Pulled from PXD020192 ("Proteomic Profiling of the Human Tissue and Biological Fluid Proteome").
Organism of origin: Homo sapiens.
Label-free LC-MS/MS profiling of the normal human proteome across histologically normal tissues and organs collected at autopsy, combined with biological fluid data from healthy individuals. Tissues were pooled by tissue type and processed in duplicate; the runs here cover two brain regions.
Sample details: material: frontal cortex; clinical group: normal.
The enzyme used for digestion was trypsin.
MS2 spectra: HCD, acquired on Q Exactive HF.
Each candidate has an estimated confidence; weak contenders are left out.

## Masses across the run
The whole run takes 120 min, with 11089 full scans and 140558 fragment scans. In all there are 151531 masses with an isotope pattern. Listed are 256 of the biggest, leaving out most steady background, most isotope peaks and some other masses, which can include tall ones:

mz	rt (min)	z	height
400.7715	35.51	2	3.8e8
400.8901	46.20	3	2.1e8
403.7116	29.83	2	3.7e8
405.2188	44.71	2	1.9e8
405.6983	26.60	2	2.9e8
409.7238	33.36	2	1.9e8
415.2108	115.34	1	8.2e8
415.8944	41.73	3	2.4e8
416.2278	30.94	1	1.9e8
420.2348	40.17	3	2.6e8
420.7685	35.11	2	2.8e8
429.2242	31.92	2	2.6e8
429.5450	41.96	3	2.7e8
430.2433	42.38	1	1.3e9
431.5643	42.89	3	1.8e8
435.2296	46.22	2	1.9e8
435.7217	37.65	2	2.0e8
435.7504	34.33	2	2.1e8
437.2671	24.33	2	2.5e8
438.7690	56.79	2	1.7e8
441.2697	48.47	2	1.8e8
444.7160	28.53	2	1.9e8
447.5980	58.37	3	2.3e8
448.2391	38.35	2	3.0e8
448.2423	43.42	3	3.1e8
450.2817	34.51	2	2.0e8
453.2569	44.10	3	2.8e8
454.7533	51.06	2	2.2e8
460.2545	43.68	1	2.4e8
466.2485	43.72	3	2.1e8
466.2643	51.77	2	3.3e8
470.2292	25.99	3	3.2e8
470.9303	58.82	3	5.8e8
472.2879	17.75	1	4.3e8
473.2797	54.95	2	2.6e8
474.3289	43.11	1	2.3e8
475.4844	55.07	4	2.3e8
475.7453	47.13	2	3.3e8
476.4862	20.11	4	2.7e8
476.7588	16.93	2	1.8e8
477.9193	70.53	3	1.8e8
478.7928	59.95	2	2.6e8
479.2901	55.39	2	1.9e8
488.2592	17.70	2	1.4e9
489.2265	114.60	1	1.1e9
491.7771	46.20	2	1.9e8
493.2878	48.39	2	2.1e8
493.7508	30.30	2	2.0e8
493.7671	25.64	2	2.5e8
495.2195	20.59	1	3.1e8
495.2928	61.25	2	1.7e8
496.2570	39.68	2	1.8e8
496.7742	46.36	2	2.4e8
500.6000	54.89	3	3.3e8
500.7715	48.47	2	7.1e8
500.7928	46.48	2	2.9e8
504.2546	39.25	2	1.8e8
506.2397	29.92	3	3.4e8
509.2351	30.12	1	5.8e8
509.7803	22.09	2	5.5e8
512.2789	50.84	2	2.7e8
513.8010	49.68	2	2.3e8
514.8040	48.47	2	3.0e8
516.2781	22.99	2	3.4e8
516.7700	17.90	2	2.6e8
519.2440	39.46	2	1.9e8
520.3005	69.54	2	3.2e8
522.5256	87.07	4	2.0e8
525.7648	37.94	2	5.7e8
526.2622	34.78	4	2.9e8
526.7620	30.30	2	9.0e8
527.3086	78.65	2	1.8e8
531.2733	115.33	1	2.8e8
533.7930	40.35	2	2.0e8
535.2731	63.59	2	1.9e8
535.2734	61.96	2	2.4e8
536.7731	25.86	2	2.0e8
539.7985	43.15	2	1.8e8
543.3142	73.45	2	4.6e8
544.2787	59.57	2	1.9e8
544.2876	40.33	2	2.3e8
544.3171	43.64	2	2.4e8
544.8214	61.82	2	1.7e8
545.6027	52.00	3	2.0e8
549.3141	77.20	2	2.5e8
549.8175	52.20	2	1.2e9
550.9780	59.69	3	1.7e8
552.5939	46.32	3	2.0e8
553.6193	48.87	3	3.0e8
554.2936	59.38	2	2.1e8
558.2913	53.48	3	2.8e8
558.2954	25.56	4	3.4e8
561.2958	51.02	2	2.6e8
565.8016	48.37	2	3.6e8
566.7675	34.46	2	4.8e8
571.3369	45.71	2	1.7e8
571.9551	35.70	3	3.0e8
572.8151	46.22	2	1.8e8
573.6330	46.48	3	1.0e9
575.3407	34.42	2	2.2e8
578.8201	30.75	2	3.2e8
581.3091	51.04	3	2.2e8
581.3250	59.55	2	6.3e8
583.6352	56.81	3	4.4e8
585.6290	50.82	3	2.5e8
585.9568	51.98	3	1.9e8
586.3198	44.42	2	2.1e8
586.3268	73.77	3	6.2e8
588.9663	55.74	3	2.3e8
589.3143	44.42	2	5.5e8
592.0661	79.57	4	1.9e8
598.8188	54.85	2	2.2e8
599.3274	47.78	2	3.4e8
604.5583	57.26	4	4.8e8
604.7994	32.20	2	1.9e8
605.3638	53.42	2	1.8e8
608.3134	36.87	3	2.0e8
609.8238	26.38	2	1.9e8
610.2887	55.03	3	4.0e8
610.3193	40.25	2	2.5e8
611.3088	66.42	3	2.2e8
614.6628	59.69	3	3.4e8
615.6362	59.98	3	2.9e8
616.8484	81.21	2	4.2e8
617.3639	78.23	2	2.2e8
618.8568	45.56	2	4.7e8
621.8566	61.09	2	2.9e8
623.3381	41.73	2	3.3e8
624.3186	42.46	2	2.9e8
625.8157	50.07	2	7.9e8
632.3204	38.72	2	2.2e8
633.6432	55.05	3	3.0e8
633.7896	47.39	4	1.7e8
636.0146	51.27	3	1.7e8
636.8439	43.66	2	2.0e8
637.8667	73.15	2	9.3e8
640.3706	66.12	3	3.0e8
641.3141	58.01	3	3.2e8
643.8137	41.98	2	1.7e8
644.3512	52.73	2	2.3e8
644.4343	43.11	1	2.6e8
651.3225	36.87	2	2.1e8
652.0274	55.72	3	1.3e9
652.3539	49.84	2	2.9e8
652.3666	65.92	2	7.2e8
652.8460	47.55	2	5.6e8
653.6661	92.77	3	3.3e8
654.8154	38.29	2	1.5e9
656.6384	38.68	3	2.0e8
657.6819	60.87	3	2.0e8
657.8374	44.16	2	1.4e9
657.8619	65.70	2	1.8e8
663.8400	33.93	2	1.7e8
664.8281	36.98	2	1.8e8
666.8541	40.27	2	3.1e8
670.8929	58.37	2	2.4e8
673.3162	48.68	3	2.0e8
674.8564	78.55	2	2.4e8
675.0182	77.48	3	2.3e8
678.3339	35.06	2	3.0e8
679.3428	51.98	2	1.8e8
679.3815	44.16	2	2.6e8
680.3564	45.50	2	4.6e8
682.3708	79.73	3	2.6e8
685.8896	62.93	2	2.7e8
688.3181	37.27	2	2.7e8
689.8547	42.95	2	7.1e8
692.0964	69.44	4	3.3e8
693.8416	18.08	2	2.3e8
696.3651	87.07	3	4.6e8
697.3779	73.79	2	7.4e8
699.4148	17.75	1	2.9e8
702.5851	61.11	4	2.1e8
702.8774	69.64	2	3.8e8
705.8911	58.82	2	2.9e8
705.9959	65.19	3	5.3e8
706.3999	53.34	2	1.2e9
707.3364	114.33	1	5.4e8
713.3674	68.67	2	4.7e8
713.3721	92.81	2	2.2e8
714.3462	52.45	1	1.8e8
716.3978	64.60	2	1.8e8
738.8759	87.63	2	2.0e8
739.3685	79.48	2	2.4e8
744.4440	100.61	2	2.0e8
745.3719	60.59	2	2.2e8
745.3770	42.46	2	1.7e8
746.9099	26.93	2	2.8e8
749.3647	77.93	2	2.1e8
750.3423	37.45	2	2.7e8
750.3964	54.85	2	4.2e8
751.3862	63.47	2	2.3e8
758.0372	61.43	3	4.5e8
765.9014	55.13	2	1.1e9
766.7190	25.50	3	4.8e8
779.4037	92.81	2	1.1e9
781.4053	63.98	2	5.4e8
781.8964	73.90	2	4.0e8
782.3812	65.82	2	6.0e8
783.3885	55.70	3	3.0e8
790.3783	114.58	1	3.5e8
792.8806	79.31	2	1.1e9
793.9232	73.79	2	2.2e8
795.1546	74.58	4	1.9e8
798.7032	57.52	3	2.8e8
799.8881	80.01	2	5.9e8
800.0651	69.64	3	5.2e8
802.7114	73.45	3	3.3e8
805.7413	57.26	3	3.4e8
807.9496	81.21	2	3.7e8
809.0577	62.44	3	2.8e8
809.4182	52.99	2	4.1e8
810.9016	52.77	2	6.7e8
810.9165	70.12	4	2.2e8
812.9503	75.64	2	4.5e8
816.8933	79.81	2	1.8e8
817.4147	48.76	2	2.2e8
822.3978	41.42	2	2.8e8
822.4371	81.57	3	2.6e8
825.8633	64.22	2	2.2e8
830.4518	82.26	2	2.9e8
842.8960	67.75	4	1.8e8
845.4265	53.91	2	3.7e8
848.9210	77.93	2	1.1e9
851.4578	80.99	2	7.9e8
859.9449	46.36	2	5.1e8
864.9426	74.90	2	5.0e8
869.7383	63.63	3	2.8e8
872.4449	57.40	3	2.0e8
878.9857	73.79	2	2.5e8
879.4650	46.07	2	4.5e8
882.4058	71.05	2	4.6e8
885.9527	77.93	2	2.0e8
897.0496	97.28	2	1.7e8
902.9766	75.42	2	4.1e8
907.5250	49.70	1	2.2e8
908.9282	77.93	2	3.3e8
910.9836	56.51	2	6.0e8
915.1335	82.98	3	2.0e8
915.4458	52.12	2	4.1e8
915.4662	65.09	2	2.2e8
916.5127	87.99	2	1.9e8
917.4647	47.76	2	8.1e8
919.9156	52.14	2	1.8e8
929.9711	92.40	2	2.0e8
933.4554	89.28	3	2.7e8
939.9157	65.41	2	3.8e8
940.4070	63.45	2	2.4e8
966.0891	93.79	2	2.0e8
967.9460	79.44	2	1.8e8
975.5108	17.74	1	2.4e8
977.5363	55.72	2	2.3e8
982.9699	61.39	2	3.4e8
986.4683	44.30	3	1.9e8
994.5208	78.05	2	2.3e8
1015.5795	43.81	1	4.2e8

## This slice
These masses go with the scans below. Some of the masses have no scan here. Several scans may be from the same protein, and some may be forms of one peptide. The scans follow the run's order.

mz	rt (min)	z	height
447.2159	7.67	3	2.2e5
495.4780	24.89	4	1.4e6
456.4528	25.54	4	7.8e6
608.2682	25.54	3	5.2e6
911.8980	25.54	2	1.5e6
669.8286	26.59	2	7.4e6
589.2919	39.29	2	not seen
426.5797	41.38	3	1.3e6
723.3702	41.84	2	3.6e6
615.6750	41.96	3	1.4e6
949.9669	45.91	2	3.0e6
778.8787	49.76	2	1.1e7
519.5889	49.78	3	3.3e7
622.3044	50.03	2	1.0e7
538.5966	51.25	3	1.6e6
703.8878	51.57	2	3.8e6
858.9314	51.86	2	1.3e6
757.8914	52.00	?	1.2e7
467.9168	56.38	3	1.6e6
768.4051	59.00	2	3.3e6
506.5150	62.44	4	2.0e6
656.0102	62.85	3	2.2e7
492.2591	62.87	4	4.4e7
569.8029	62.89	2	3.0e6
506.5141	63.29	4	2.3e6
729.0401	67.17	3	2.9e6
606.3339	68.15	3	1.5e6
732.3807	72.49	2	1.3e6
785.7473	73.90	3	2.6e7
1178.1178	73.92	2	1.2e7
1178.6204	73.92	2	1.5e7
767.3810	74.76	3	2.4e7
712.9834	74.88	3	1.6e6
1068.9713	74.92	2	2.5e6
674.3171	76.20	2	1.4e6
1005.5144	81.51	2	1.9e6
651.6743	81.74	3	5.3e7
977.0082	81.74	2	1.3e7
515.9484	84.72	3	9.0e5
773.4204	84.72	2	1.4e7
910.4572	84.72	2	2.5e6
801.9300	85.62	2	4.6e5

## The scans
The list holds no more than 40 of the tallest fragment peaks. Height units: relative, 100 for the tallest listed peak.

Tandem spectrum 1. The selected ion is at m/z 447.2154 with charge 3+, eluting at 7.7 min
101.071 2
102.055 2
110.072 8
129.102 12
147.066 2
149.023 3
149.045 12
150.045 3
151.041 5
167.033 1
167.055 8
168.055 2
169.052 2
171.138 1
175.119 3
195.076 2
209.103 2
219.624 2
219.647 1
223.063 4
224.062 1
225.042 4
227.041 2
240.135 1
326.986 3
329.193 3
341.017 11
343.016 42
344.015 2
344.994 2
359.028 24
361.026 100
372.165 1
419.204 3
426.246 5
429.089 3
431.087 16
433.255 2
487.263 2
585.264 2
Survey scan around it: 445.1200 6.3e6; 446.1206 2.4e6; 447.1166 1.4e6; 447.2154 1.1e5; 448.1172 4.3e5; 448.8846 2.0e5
Peaks accounted for: imm(Q) at 101.071, y1 at 175.119, y3 at 329.193, y4 at 426.246, b5 at 585.264
Peptide call: RPTDDSNQPPGR [probable]
Source protein: Disco-interacting protein 2 homolog C (DIP2C, Q9Y2E4)

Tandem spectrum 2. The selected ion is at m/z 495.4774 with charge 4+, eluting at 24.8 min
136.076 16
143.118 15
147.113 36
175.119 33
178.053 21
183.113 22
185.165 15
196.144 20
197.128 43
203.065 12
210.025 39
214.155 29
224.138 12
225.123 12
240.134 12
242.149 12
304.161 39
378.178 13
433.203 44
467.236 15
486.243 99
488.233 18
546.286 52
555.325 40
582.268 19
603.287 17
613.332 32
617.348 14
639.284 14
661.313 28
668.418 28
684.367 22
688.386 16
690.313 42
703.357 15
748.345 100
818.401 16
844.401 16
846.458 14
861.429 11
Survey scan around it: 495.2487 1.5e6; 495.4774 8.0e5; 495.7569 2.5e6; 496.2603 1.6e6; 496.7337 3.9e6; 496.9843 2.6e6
Peaks accounted for: imm(Y) at 136.076, y1 at 175.119, b3 at 467.236, b4 at 582.268, b5 at 639.284, y13-H2O 2+ at 690.313, y5 at 703.357
Peptide call: RYFDGSGGNNHAVEHYR [probable]
Source protein: Ubiquitin carboxyl-terminal hydrolase 5 (USP5, P45974)
Probable second peptide in the scan: QLSDIEER, 2+, precursor 495.25. Ions: b2 at 242.149, y2 at 304.161, y3 at 433.203, y4 at 546.286, y5 at 661.313, y6 at 748.345, y7 at 861.429

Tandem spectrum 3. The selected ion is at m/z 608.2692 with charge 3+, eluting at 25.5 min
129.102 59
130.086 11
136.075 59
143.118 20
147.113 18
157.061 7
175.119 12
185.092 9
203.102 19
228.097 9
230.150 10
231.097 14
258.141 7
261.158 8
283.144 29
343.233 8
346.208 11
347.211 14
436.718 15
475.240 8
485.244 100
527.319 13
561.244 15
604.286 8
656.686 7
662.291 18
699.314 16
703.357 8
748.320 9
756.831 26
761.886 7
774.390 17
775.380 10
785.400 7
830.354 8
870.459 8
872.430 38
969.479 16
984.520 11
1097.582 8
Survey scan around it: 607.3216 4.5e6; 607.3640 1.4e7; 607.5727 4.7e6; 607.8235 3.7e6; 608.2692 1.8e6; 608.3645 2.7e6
Peaks accounted for: imm(Y) at 136.075, y1 at 175.119, a2 at 283.144, y3 at 475.240, y4 at 604.286, y12-NH3 2+ at 662.291, y13 2+ at 699.314, y5 at 703.357, y14-NH3 2+ at 748.320, y14 2+ at 756.831, y6 at 774.390, y15 2+ at 830.354
Peptide call: YFDGSGGNNHAVEHYR [confident]
Source protein: Ubiquitin carboxyl-terminal hydrolase 5 (USP5, P45974)

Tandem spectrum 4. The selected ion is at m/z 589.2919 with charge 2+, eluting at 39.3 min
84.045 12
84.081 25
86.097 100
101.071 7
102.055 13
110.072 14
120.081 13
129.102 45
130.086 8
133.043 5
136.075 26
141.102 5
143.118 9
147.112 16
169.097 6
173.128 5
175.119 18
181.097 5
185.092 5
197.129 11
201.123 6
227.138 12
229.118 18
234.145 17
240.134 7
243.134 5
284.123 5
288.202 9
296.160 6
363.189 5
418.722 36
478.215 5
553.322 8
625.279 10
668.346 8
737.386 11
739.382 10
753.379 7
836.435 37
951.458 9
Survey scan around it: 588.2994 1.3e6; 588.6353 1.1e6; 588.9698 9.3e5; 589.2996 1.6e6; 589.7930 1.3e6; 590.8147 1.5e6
Peaks accounted for: a1 at 84.045, imm(K-NH3) at 84.081, imm(L/I) at 86.097, imm(Q) at 101.071, imm(E) at 102.055, imm(F) at 120.081, y1-H2O at 129.102, y1-NH3 at 130.086, y1 at 147.112, y2 at 234.145, b3 at 296.160, y3 at 363.189, y4 at 478.215, y5 at 625.279, y6 at 753.379
Peptide call: [Gln->pyro-Glu]-QALEKFDESK [confident]
Source protein: Endophilin-A1 (SH3GL2, Q99962)

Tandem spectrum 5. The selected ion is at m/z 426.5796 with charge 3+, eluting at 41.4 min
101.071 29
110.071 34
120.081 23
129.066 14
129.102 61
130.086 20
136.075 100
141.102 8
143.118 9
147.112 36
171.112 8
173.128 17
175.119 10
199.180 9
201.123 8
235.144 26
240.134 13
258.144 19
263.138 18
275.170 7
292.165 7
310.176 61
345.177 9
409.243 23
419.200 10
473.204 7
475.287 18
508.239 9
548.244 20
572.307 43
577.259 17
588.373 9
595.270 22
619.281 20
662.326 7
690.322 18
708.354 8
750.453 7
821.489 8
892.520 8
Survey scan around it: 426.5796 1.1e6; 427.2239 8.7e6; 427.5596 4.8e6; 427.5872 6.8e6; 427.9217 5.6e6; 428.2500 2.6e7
Peaks accounted for: a2 at 101.071, imm(F) at 120.081, b2 at 129.066, y1-H2O at 129.102, y1-NH3 at 130.086, y1 at 147.112, y7 at 750.453, y8 at 821.489, y9 at 892.520
Peptide call: GAGSIAAATGFVKK [probable]
Source protein: Alpha-synuclein (SNCA, P37840)

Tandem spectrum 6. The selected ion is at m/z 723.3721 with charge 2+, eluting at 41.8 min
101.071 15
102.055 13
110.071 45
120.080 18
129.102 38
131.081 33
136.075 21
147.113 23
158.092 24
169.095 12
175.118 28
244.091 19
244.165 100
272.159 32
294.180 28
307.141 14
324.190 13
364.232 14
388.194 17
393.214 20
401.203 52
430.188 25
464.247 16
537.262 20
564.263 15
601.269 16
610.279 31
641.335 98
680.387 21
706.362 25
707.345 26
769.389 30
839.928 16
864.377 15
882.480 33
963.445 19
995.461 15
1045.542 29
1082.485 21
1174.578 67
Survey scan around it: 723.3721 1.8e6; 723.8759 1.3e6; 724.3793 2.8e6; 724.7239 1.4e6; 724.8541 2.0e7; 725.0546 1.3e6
Peaks accounted for: imm(Q) at 101.071, imm(E) at 102.055, a1 at 131.081, imm(Y) at 136.075, y1-NH3 at 158.092, int. PA at 169.095, y1 at 175.118, a2 at 244.165, b2 at 272.159, b3 at 401.203, b4 at 564.263, y6 at 641.335, y7 at 769.389, y8 at 882.480, y9 at 1045.542, y10 at 1174.578
Peptide call: [Carbamidomethyl]-TIEYLQPNPASR [possible]
Source protein: Endophilin-A1 (SH3GL2, Q99962) (or a close relative), if the peptide is right

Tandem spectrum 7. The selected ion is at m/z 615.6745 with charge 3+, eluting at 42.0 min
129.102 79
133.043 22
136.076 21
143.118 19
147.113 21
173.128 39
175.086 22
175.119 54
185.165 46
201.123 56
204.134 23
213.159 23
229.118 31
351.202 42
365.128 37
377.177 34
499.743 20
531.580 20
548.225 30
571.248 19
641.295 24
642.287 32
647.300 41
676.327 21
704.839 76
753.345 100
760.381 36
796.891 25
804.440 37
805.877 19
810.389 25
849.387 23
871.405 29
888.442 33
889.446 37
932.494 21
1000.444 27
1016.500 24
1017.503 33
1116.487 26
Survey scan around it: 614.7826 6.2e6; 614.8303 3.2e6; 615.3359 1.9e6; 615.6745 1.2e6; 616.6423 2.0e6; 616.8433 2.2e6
Peaks accounted for: a2 at 129.102, y1 at 175.119
Peptide call: VGKETVQTTEDQILKR [possible]
Source protein: Vinculin (VCL, P18206), if the peptide is right
Probable second peptide in the scan: VLQQLVEEDR, 2+, precursor 614.83. Ions: b2 at 213.159, y5 at 647.300, y6 at 760.381, y7 at 888.442, y8 at 1016.500

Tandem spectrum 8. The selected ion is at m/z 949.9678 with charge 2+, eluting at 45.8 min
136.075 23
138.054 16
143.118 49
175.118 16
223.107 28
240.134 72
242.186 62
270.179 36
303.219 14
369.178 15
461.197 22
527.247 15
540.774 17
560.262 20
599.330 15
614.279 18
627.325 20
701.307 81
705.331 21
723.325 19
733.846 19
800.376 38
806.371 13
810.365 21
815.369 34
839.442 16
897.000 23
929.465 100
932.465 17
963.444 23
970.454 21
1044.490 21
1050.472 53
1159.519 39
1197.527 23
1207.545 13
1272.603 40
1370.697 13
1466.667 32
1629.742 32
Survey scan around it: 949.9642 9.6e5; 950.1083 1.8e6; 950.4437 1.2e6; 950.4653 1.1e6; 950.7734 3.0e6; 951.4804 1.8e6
Peaks accounted for: imm(Y) at 136.075, a1 at 143.118, y1 at 175.118, a2 at 242.186, b2 at 270.179, a5 at 599.330, b5 at 627.325, y12 2+ at 705.331, y13 2+ at 733.846, y14-H2O 2+ at 806.371, y14 2+ at 815.369, y8 at 929.465, b8 at 970.454, y9 at 1044.490, y10 at 1159.519, b11-H2O at 1207.545, y11 at 1272.603, y13 at 1466.667, y14 at 1629.742
Peptide call: [Carbamidomethyl]-IVYGHLDDPASQEIER [possible]
Source protein: Aconitate hydratase, mitochondrial (ACO2, Q99798), if the peptide is right

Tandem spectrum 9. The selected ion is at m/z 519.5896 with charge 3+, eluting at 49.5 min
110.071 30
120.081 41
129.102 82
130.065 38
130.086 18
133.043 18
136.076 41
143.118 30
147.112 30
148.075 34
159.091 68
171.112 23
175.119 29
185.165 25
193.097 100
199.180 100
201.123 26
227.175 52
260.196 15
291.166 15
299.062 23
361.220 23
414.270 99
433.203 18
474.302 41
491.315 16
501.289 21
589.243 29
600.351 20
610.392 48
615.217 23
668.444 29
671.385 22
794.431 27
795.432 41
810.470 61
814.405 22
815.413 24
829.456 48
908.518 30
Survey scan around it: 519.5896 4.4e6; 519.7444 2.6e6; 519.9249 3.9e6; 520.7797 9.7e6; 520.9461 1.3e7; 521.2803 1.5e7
Peaks accounted for: imm(H) at 110.071, y1-H2O at 129.102, y1-NH3 at 130.086, a1 at 133.043, y1 at 147.112, imm(W) at 159.091, y2 at 260.196, y5 at 600.351, b5 at 615.217, y6 at 671.385, y8 at 829.456
Peptide call: C[Carbamidomethyl]TTDHISAAGPWLK [probable]
Source protein: Aconitate hydratase, mitochondrial (ACO2, Q99798)

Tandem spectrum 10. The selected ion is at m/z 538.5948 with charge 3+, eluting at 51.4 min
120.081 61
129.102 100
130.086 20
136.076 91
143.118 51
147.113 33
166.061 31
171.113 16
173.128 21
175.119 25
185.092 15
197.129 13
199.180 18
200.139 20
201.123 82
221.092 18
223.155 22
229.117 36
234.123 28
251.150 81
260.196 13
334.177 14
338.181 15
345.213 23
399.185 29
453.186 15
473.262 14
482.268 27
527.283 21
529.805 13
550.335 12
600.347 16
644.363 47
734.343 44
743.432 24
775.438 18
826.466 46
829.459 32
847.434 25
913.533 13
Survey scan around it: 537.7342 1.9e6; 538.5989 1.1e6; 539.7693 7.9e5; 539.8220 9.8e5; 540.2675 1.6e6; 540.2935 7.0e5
Peaks accounted for: y1-H2O at 129.102, y1-NH3 at 130.086, y1 at 147.113, y2 at 260.196, y5 at 600.347, b13 2+ at 734.343, y8 at 829.459
Peptide call: [Carbamidomethyl]-C[Carbamidomethyl]TTDHISAAGPWLK [unlikely]
Source protein: Aconitate hydratase, mitochondrial (ACO2, Q99798), if the peptide is right

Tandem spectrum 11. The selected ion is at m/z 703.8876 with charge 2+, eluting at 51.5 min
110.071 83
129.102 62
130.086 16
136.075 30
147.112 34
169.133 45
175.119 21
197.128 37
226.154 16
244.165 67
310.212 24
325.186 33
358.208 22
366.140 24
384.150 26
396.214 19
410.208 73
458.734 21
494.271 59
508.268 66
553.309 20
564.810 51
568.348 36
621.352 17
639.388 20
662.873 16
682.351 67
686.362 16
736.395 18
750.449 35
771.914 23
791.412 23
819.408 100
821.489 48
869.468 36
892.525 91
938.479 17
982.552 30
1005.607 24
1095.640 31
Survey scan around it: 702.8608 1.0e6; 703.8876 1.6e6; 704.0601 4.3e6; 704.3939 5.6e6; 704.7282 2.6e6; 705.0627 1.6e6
Against scan 5, this peptide measures about 129.04 Da heavier. Shared peaks include scan 5's y1, y7, y8 and y9.
Peaks accounted for: y1-H2O at 129.102, y1-NH3 at 130.086, y1 at 147.112, b5-H2O at 384.150, y7 at 750.449, y8 at 821.489, y9 at 892.525, y10 at 1005.607
Peptide call: EGAGSIAAATGFVKK [probable]
Source protein: Alpha-synuclein (SNCA, P37840)

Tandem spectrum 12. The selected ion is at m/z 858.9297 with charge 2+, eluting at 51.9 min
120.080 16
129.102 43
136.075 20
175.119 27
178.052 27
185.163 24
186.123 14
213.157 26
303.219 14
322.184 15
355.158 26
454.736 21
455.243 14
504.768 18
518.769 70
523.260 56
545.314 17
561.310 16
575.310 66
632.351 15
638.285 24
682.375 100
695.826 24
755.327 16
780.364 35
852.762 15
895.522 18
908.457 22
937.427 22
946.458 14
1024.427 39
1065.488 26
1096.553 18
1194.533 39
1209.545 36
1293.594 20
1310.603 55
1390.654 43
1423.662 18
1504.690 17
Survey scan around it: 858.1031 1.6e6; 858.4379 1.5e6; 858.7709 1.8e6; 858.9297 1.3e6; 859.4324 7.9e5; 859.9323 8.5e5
Peaks accounted for: imm(F) at 120.080, y1 at 175.119, a2 at 185.163, b2 at 213.157, y2 at 322.184, y12 2+ at 695.826, y8 at 937.427, y9 at 1065.488, y10 at 1194.533, y11 at 1293.594, y12 at 1390.654, y13 at 1504.690
Peptide call: VINPVEQSDANVEFR [confident]
Source protein: Protein prune homolog 2 (PRUNE2, Q8WUY3)

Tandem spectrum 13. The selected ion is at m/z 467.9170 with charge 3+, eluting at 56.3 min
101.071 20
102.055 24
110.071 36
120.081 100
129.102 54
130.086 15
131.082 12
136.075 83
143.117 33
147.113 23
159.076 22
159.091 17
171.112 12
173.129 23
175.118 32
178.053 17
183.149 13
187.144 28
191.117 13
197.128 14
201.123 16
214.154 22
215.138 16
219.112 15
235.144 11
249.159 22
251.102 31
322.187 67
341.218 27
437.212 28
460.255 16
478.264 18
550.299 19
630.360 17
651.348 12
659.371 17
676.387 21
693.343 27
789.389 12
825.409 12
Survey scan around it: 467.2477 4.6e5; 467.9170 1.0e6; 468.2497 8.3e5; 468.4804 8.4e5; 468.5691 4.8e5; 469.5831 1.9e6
Peaks accounted for: imm(F) at 120.081, y1 at 175.118, y3 2+ at 219.112, y2 at 322.187, y3 at 437.212, b4-H2O at 460.255, b4 at 478.264, y4 at 550.299, y5 at 651.348, y7 at 825.409
Peptide call: KTFTVSSTLDFR [confident]
Source protein: Cell adhesion molecule 2 (CADM2, Q8N3J6)

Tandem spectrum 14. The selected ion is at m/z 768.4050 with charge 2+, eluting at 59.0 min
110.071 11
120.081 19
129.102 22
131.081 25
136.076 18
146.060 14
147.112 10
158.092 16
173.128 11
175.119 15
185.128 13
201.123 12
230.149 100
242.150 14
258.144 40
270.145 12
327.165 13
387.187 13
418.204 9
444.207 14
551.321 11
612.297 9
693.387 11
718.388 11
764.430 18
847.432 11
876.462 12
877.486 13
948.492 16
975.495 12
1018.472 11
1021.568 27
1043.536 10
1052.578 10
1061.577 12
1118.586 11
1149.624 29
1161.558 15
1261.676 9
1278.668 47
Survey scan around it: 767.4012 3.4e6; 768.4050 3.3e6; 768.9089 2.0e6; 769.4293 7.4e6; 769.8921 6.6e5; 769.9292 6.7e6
Peaks accounted for: imm(F) at 120.081, y1-H2O at 129.102, a1 at 131.081, y1 at 147.112, int. SI-CO at 173.128, int. IA at 185.128, int. SI at 201.123, a2 at 230.149, b2 at 258.144, b3 at 387.187, b4 at 444.207, y5 at 551.321, y7 at 693.387, y8 at 764.430, y11 at 1021.568, y13 at 1149.624, y14 at 1278.668
Peptide call: [Carbamidomethyl]-TVEGAGSIAAATGFVK [possible]
Source protein: Alpha-synuclein (SNCA, P37840), if the peptide is right

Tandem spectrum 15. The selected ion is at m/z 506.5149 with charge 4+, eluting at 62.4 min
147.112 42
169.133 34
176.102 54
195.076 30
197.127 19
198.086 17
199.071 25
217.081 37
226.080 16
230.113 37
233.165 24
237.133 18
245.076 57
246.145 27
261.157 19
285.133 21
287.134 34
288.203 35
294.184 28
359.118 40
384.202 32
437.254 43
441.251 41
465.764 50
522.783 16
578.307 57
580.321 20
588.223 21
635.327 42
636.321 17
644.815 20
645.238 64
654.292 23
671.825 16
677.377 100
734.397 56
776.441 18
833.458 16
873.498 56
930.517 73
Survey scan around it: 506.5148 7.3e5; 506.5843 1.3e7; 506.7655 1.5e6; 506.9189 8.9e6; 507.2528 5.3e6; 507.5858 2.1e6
Peaks accounted for: no assignments
Peptide call: none found

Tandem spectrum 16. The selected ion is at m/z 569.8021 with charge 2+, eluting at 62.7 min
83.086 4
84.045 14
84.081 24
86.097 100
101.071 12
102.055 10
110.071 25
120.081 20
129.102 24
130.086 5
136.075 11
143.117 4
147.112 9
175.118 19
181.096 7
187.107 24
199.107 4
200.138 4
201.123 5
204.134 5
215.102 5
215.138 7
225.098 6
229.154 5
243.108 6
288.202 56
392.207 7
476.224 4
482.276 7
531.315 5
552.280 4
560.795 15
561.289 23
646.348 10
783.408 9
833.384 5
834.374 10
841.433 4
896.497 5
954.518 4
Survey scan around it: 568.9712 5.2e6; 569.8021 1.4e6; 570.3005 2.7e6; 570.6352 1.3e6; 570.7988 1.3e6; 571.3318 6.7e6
Peaks accounted for: imm(Q-NH3) at 84.045, imm(K-NH3) at 84.081, imm(L/I) at 86.097, a1 at 101.071, imm(H) at 110.071, y1 at 175.118, b2-H2O at 225.098, b2 at 243.108, y2 at 288.202, y6 2+ at 392.207, b4-NH3 at 476.224, p-H2O 2+ at 560.795, p-NH3 2+ at 561.289, y5 at 646.348, y6 at 783.408, b7-H2O at 833.384, b7-NH3 at 834.374, y7 at 896.497
Peptide call: QNLHDKDLR [confident]
Source protein: Endophilin-A1 (SH3GL2, Q99962)

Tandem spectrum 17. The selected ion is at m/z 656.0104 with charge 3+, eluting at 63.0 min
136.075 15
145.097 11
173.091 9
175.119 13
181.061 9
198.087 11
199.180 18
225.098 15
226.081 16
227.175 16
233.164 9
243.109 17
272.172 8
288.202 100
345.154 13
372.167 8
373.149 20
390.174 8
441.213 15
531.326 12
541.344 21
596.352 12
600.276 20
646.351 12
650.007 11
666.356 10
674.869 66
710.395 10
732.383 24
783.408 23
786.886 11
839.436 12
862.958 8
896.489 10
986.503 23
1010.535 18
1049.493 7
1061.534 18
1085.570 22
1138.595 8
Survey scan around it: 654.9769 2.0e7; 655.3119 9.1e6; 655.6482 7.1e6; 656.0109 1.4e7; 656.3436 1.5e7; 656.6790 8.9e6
Relative to scan 16, the neutral mass is about 827.42 Da heavier. Shared peaks include scan 16's b2, y1, y2, y5, y6 and y7.
Peaks accounted for: y1 at 175.119, b2-H2O at 225.098, b2-NH3 at 226.081, b2 at 243.109, y2 at 288.202, b3-H2O at 372.167, b3-NH3 at 373.149, b3 at 390.174, y4 at 531.326, b5-H2O at 600.276, y5 at 646.351, p-H2O 3+ at 650.007, y11-NH3 2+ at 666.356, y11 2+ at 674.869, y12 2+ at 732.383, y6 at 783.408, y7 at 896.489, y8 at 1010.535, y9 at 1138.595
Peptide call: QNFIDPLQNLHDKDLR [confident]
Source protein: Endophilin-A1 (SH3GL2, Q99962)

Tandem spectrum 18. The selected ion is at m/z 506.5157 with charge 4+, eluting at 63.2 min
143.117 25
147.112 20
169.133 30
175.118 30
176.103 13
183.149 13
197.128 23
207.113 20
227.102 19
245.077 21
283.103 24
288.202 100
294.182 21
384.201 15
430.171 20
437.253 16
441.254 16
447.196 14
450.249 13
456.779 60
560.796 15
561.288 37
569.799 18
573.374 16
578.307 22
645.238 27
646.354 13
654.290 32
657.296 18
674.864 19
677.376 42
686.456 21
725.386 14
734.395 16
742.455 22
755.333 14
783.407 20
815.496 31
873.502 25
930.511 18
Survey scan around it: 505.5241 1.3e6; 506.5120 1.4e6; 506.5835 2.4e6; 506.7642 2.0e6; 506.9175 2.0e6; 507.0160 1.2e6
Peaks accounted for: y1 at 175.118, b2-NH3 at 283.103, y2 at 288.202, b3-NH3 at 430.171, b3 at 447.196, y11 3+ at 450.249, y9-H2O 2+ at 560.796, y9-NH3 2+ at 561.288, y9 2+ at 569.799, y5 at 646.354, b5-H2O at 657.296, y11 2+ at 674.864, b6-NH3 at 755.333, y6 at 783.407
Peptide call: [Carbamidomethyl]-QNFIDPLQNLHDKDLR [unlikely]
Source protein: Endophilin-A1 (SH3GL2, Q99962), if the peptide is right

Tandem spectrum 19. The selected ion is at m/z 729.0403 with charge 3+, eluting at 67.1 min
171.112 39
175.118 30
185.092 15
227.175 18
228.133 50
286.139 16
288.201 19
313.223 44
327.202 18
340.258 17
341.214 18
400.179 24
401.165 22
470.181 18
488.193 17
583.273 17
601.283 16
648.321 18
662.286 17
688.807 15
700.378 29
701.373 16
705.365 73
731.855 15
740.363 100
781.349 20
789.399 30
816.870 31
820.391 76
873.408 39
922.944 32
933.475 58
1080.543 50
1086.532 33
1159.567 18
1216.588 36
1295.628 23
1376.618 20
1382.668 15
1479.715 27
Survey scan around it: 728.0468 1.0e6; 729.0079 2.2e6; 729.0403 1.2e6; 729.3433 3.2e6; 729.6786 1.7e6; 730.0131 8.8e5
Peaks accounted for: b2 at 171.112, b3 at 228.133, a4 at 313.223, int. GGIV at 327.202, b4 at 341.214, y11 2+ at 688.807, y13 2+ at 781.349, y6 at 789.399, y14 2+ at 816.870, y15 2+ at 873.408, y16 2+ at 922.944, y9 at 1159.567, y10 at 1216.588, y11 at 1376.618
Peptide call: LGGIVLANAC[Carbamidomethyl]GPC[Carbamidomethyl]IGQWDRK [confident]
Source protein: Aconitate hydratase, mitochondrial (ACO2, Q99798)

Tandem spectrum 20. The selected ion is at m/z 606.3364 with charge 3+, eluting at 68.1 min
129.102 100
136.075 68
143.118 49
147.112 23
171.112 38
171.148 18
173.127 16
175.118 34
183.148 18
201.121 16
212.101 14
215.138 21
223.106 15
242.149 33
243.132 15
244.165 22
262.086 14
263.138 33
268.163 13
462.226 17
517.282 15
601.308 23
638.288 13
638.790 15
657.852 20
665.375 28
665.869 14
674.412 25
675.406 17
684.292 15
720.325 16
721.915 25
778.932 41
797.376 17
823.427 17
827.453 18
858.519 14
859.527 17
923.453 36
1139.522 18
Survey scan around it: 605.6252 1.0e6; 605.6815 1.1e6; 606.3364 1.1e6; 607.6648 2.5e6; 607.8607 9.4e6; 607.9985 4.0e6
Peaks accounted for: y1-H2O at 129.102, a2 at 143.118, y1 at 147.112, b2 at 171.112, b3 at 242.149, y11 2+ at 601.308, y12 2+ at 657.852
Peptide call: GLAFILGAEGIKEQNQK with an M+1 precursor [probable]
Source protein: Brefeldin A-inhibited guanine nucleotide-exchange protein 3 (ARFGEF3, Q5TH69)

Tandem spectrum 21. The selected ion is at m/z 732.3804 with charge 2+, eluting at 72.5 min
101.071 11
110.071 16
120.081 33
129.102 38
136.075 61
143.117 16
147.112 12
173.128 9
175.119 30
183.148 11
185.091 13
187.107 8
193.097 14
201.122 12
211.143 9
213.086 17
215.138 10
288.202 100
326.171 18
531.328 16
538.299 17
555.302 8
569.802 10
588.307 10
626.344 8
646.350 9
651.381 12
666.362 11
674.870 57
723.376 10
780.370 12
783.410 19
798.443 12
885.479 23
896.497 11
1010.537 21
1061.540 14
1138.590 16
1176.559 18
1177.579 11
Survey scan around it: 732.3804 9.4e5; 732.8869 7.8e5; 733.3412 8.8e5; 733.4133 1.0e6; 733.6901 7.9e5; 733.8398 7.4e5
Compared with scan 16, this peptide measures about 325.16 Da heavier. Recurring here: scan 16's y1, y2, y5, y6 and y7.
Peaks accounted for: imm(Q) at 101.071, imm(H) at 110.071, y1 at 175.119, int. PL-CO at 183.148, a2 at 185.091, int. PL at 211.143, b2 at 213.086, y2 at 288.202, b3 at 326.171, y4 at 531.328, y9 2+ at 569.802, y10 2+ at 626.344, y5 at 646.350, y11-NH3 2+ at 666.362, y11 2+ at 674.870, p-H2O 2+ at 723.376, y6 at 783.410, y7 at 896.497, y8 at 1010.537, b9 at 1061.540, y9 at 1138.590, b10 at 1176.559
Peptide call: DPLQNLHDKDLR [confident]
Source protein: Endophilin-A1 (SH3GL2, Q99962)

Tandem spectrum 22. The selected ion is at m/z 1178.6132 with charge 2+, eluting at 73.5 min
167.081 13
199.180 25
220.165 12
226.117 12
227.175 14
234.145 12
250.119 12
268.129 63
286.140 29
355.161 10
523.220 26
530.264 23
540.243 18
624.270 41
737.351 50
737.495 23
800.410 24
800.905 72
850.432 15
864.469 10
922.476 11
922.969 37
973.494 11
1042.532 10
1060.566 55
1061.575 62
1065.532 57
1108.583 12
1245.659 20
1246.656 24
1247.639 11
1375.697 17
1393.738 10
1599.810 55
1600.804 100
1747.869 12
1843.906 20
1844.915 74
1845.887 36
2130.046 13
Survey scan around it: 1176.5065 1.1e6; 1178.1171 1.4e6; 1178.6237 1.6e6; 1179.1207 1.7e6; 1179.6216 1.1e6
Peaks accounted for: a2 at 199.180, b2 at 227.175, y2 at 234.145, int. PST-H2O at 268.129, int. PST at 286.140, int. PQE at 355.161, y4 at 523.220, int. PSTPF at 530.264, y5 at 624.270, y6 at 737.351, y14 2+ at 800.905, y7 at 850.432, y16 2+ at 922.969, y17 2+ at 973.494, y9 at 1060.566, y9 isotope at 1061.575, y19 2+ at 1065.532, y11 at 1246.656, y12 at 1375.697, y14 at 1600.804, y15 at 1747.869, y16 at 1844.915, y19 at 2130.046
Peptide call: IIPSTPFPQEGQ[Deamidated]PLILTC[Carbamidomethyl]ESK [likely]; alternatively IIPSTPFPQ[Deamidated]EGQPLILTC[Carbamidomethyl]ESK [unlikely]
The site of the modification is ambiguous.
Source protein: Cell adhesion molecule 2 (CADM2, Q8N3J6)

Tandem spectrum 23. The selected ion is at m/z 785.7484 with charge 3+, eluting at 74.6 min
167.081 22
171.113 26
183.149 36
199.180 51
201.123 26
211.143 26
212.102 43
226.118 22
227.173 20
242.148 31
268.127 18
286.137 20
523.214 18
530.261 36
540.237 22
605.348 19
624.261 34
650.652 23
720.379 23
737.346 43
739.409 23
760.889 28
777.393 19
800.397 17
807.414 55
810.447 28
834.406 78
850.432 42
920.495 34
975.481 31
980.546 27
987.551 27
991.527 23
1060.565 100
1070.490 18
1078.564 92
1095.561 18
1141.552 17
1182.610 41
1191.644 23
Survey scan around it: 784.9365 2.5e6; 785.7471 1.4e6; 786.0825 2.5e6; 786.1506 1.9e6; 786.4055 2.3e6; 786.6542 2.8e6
Peaks accounted for: a2 at 199.180, b2 at 227.173, int. PST-H2O at 268.127, int. PST at 286.137, y4 at 523.214, int. PSTPF at 530.261, int. PQEGQ at 540.237, y5 at 624.261, y6 at 737.346, y14 2+ at 800.397, y7 at 850.432, y9 at 1060.565
Peptide call: IIPSTPFPQEGQPLILTC[Carbamidomethyl]ESK [probable]
Source protein: Cell adhesion molecule 2 (CADM2, Q8N3J6)

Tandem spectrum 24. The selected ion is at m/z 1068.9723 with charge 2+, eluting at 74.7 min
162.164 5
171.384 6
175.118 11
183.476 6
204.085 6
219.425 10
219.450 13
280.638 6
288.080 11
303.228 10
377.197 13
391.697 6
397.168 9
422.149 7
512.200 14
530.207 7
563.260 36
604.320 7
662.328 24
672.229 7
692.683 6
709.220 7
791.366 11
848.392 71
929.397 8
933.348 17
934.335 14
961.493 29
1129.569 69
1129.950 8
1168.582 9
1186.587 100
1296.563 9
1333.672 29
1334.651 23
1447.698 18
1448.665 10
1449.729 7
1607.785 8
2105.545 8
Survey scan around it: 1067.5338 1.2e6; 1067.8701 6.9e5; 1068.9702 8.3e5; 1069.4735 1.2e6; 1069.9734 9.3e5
Peaks accounted for: y1 at 175.118, int. GDD at 288.080, y3 at 377.197, b4-H2O at 397.168, int. C[Carbamidomethyl]NF at 422.149, b5-H2O at 512.200, b5 at 530.207, y5 at 563.260, y6 at 662.328, b6-H2O at 672.229, y7 at 791.366, y8 at 848.392, b8-H2O at 933.348, b8-NH3 at 934.335, y11 at 1129.569, y12-H2O at 1168.582, y12 at 1186.587, y14 at 1447.698
Peptide call: ELGDDC[Carbamidomethyl]NFGPALGEVGEAMR [confident]
Source protein: Endophilin-A1 (SH3GL2, Q99962)

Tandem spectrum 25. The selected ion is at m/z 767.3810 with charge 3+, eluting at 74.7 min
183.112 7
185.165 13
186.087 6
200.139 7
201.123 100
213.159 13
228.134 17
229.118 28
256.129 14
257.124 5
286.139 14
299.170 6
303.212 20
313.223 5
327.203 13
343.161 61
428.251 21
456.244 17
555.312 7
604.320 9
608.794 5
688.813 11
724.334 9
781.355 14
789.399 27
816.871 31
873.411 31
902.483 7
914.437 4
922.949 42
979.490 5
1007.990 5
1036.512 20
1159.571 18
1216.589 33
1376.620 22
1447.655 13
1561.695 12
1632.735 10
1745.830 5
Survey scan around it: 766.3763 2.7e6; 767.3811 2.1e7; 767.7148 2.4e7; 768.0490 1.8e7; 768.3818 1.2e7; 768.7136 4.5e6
Relative to scan 19, this peptide measures about 115.02 Da heavier. Shared peaks include that scan's y9, y10, y11, y11 2+, y13 2+, y14 2+, y15 2+ and y16 2+. Shifted by that mass: that scan's b2 to 286.139 (b3 here), b3 to 343.161 (b4 here), b4 to 456.244 (b5 here).
Peaks accounted for: int. IV-CO at 185.165, int. AN at 186.087, a2 at 201.123, int. IV at 213.159, int. LGG at 228.134, b2 at 229.118, int. ANA at 257.124, b3 at 286.139, int. LAN at 299.170, y2 at 303.212, int. GGIV at 327.203, b4 at 343.161, a5 at 428.251, b5 at 456.244, b6 at 555.312, y4 at 604.320, y10 2+ at 608.794, y11 2+ at 688.813, y12 2+ at 724.334, y13 2+ at 781.355, y6 at 789.399, y14 2+ at 816.871, y15 2+ at 873.411, y7 at 902.483, y16-NH3 2+ at 914.437, y16 2+ at 922.949, y17 2+ at 979.490, y19 2+ at 1036.512, y9 at 1159.571, y10 at 1216.589, y11 at 1376.620, y12 at 1447.655, y13 at 1561.695, y14 at 1632.735, y15 at 1745.830
Peptide call: DLGGIVLANAC[Carbamidomethyl]GPC[Carbamidomethyl]IGQWDRK [confident]
Source protein: Aconitate hydratase, mitochondrial (ACO2, Q99798)

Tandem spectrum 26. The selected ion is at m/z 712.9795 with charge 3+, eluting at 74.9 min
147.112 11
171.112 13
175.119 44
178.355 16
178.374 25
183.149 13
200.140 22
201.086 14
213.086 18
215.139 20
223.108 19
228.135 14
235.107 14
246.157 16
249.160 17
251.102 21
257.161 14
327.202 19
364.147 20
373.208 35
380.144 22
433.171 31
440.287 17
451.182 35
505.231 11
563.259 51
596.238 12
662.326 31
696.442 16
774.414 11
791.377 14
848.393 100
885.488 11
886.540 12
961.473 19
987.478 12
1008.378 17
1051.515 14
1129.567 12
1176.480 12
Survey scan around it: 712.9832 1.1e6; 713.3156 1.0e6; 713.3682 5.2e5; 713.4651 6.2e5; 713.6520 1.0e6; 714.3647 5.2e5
Same neutral mass as scan 24, at another charge and at about the same time. The peaks in common include scan 24's y1, y5, y6, y7, y8 and y11.
Peaks accounted for: y1 at 175.119, a2 at 215.139, y5 at 563.259, y6 at 662.326, y7 at 791.377, y8 at 848.393, y9 at 961.473, b9 at 1008.378, y11 at 1129.567, b11 at 1176.480
Peptide call: ELGDDC[Carbamidomethyl]NFGPALGEVGEAMR [probable]
Source protein: Endophilin-A1 (SH3GL2, Q99962)

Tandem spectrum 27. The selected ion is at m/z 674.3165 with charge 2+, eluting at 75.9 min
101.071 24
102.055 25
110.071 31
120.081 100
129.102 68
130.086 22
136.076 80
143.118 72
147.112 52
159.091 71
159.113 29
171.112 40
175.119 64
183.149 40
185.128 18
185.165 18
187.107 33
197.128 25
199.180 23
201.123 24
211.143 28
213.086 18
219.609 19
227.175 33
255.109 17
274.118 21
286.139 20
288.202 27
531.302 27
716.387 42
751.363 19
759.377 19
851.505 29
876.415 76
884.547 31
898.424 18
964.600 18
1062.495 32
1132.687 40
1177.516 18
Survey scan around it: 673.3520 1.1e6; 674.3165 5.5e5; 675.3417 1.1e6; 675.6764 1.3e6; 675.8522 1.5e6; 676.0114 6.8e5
Peaks accounted for: a2 at 143.118, imm(W) at 159.091, b2 at 171.112, y1 at 175.119, b3 at 286.139, y2 at 288.202, y4 at 531.302, y6 at 716.387, y7 at 876.415, y8 at 1062.495, y9 at 1177.516
Peptide call: GLDWC[Carbamidomethyl]NAGWLR [confident]
Source protein: Hyaluronan and proteoglycan link protein 4 (HAPLN4, Q86UW8)

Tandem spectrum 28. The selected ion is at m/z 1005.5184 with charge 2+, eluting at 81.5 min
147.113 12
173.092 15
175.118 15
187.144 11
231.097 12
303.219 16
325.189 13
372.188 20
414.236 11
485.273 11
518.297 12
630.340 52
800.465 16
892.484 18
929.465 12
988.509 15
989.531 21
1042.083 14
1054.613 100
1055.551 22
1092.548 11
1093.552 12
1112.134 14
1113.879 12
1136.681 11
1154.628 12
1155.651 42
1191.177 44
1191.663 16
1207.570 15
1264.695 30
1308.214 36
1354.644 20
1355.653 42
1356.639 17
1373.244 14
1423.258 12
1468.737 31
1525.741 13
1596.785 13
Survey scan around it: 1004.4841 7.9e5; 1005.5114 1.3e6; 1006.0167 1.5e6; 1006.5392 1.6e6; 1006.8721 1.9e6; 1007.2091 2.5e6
Peaks accounted for: y1 at 147.113, b3 at 372.188, b4 at 485.273, y6 at 518.297, y9 at 892.484, y10 at 1055.551, y11 at 1154.628, y14 at 1525.741
Peptide call: [Carbamidomethyl]-AKDINQEVYNFLATAGAK [unlikely]
Source protein: Aconitate hydratase, mitochondrial (ACO2, Q99798), if the peptide is right

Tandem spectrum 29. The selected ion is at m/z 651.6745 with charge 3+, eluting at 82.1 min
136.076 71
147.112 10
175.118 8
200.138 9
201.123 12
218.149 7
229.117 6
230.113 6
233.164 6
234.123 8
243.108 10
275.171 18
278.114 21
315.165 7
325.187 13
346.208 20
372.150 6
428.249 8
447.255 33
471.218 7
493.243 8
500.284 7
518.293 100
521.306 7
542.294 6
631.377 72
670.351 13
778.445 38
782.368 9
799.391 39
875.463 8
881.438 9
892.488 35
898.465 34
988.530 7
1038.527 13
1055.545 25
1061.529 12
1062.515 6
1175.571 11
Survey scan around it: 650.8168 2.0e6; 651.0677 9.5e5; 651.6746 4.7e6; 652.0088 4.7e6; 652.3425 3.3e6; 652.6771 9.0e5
Peaks accounted for: imm(Y) at 136.076, y1 at 147.112, b2 at 200.138, y2-NH3 at 201.123, y2 at 218.149, int. DI at 229.117, int. TAG at 230.113, int. NQ at 243.108, y3 at 275.171, int. YN at 278.114, b3 at 315.165, y4 at 346.208, int. NQE at 372.150, b4 at 428.249, y5 at 447.255, int. DINQ at 471.218, y6-H2O at 500.284, y6 at 518.293, b5 at 542.294, y7 at 631.377, b6 at 670.351, y8 at 778.445, b7-NH3 at 782.368, b7 at 799.391, y9-NH3 at 875.463, b8-NH3 at 881.438, y9 at 892.488, b8 at 898.465, y10-NH3 at 1038.527, y10 at 1055.545, b9 at 1061.529, b10 at 1175.571
Peptide call: AKDINQEVYNFLATAGAK [confident]
Source protein: Aconitate hydratase, mitochondrial (ACO2, Q99798)

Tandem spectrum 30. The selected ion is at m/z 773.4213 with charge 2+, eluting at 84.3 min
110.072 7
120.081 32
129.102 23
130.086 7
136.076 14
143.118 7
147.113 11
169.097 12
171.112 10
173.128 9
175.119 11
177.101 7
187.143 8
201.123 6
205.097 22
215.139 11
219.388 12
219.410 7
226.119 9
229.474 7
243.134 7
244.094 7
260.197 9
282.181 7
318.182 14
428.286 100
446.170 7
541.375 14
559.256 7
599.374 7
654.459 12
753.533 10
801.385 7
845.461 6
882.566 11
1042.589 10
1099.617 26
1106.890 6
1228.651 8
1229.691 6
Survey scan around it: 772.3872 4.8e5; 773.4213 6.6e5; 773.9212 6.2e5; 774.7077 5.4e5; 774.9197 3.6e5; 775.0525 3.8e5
Peaks accounted for: imm(F) at 120.081, y1-H2O at 129.102, y1-NH3 at 130.086, int. GL-CO at 143.118, y1 at 147.113, int. PA at 169.097, int. GL at 171.112, a2 at 177.101, b2 at 205.097, int. LE-CO at 215.139, int. LE at 243.134, y2 at 260.197, int. IPA at 282.181, b3 at 318.182, y4 at 428.286, int. GC[Carbamidomethyl]EV at 446.170, y5 at 541.375, y6 at 654.459, y7 at 753.533, y8 at 882.566, y9 at 1042.589, y10 at 1099.617, y11 at 1228.651
Peptide call: FGLEGC[Carbamidomethyl]EVLIPALK [confident]
Source protein: 2-oxoglutarate dehydrogenase complex component E1 (OGDH, Q02218)

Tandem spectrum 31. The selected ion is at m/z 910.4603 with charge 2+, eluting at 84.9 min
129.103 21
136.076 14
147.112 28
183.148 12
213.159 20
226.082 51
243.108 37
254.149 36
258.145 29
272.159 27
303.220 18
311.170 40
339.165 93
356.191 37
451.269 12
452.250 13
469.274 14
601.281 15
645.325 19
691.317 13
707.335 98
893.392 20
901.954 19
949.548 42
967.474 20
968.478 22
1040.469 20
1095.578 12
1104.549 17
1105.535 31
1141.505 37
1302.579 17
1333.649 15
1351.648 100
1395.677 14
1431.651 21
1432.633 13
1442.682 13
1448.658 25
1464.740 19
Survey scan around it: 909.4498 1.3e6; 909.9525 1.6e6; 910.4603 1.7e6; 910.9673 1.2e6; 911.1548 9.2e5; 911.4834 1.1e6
Peaks accounted for: no assignments
Peptide call: unassigned

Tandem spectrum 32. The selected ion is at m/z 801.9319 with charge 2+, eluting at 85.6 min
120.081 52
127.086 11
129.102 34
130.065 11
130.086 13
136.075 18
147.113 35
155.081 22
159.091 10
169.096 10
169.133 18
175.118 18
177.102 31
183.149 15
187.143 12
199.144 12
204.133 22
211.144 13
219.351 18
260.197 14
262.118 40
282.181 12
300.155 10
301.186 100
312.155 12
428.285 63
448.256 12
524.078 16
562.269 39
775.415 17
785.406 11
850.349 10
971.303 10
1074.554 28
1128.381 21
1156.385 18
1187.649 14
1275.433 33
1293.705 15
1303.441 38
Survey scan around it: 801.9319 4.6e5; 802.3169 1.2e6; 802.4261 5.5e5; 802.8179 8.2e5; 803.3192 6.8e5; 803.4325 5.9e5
Peaks accounted for: imm(F) at 120.081, y1-H2O at 129.102, y1-NH3 at 130.086, y1 at 147.113, a1 at 177.102, y2 at 260.197, b2 at 262.118, int. IPA at 282.181, int. GLE at 300.155, y4 at 428.285, b7 at 850.349
Peptide call: [Carbamidomethyl]-FGLEGC[Carbamidomethyl]EVLIPALK [unlikely]
Source protein: 2-oxoglutarate dehydrogenase complex component E1 (OGDH, Q02218), if the peptide is right

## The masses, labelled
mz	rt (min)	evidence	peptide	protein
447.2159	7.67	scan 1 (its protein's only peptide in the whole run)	RPTDDSNQPPGR	DIP2C (rests on one peptide)
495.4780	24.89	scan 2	RYFDGSGGNNHAVEHYR	USP5
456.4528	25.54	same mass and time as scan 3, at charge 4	YFDGSGGNNHAVEHYR	USP5
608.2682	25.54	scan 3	YFDGSGGNNHAVEHYR	USP5
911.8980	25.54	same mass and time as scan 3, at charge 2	YFDGSGGNNHAVEHYR	USP5
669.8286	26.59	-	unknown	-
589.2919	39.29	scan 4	[Gln->pyro-Glu]-QALEKFDESK	SH3GL2
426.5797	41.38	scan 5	GAGSIAAATGFVKK	SNCA
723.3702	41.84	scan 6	[Carbamidomethyl]-TIEYLQPNPASR (uncertain)	SH3GL2 (or a close relative), if the peptide is right
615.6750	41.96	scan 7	VGKETVQTTEDQILKR (only a guess)	VCL, if the peptide is right
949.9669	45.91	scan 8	[Carbamidomethyl]-IVYGHLDDPASQEIER (uncertain)	ACO2, if the peptide is right
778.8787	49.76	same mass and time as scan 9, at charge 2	C[Carbamidomethyl]TTDHISAAGPWLK	ACO2
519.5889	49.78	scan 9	C[Carbamidomethyl]TTDHISAAGPWLK	ACO2
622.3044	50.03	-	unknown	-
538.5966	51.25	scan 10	[Carbamidomethyl]-C[Carbamidomethyl]TTDHISAAGPWLK (only a guess)	ACO2, if the peptide is right
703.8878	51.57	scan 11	EGAGSIAAATGFVKK	SNCA
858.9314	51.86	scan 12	VINPVEQSDANVEFR	PRUNE2
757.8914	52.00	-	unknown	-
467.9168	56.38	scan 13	KTFTVSSTLDFR	CADM2
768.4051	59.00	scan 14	[Carbamidomethyl]-TVEGAGSIAAATGFVK (uncertain)	SNCA, if the peptide is right
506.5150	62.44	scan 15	unknown	-
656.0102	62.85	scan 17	QNFIDPLQNLHDKDLR	SH3GL2
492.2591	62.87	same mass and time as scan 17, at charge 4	QNFIDPLQNLHDKDLR	SH3GL2
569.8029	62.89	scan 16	QNLHDKDLR	SH3GL2
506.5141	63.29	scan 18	[Carbamidomethyl]-QNFIDPLQNLHDKDLR (only a guess)	SH3GL2, if the peptide is right
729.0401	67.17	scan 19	LGGIVLANAC[Carbamidomethyl]GPC[Carbamidomethyl]IGQWDRK	ACO2
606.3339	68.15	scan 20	GLAFILGAEGIKEQNQK with an M+1 precursor	ARFGEF3
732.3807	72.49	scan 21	DPLQNLHDKDLR	SH3GL2
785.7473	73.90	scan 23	IIPSTPFPQEGQPLILTC[Carbamidomethyl]ESK	CADM2
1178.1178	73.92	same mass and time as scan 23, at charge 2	IIPSTPFPQEGQPLILTC[Carbamidomethyl]ESK	CADM2
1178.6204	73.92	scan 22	IIPSTPFPQEGQ[Deamidated]PLILTC[Carbamidomethyl]ESK (site uncertain)	CADM2
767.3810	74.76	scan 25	DLGGIVLANAC[Carbamidomethyl]GPC[Carbamidomethyl]IGQWDRK	ACO2
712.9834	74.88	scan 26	ELGDDC[Carbamidomethyl]NFGPALGEVGEAMR	SH3GL2
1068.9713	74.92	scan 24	ELGDDC[Carbamidomethyl]NFGPALGEVGEAMR	SH3GL2
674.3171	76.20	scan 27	GLDWC[Carbamidomethyl]NAGWLR	HAPLN4
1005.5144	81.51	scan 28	[Carbamidomethyl]-AKDINQEVYNFLATAGAK (only a guess)	ACO2, if the peptide is right
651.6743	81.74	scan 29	AKDINQEVYNFLATAGAK	ACO2
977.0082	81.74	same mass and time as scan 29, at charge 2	AKDINQEVYNFLATAGAK	ACO2
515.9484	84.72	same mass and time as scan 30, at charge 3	FGLEGC[Carbamidomethyl]EVLIPALK	OGDH
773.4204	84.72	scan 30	FGLEGC[Carbamidomethyl]EVLIPALK	OGDH
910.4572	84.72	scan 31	unknown	-
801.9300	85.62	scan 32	[Carbamidomethyl]-FGLEGC[Carbamidomethyl]EVLIPALK (only a guess)	OGDH, if the peptide is right

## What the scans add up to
- Scans 2 and 3: 2 peptides of Ubiquitin carboxyl-terminal hydrolase 5 (USP5, P45974). These scans cover residues 222-238 of its 858 residues.
- Scans 4, 16, 17, 21, 24 and 26: 5 peptides of Endophilin-A1 (SH3GL2, Q99962). These scans cover residues 103-122, 137-152 and 185-194 of its 352 residues. Scans 6 and 18 may belong here too.
- Scans 5 and 11: 2 peptides of Alpha-synuclein (SNCA, P37840). These scans cover residues 83-97 of its 140 residues. Scan 14 may belong here too.
- Scans 9, 19, 25 and 29: 4 peptides of Aconitate hydratase, mitochondrial (ACO2, Q99798). These scans cover residues 143-160, 438-458 and 592-605 of its 780 residues. Scans 8, 10 and 28 may belong here too.
- Scans 13, 22 and 23: 2 peptides of Cell adhesion molecule 2 (CADM2, Q8N3J6). These scans cover residues 180-191 and 231-251 of its 435 residues.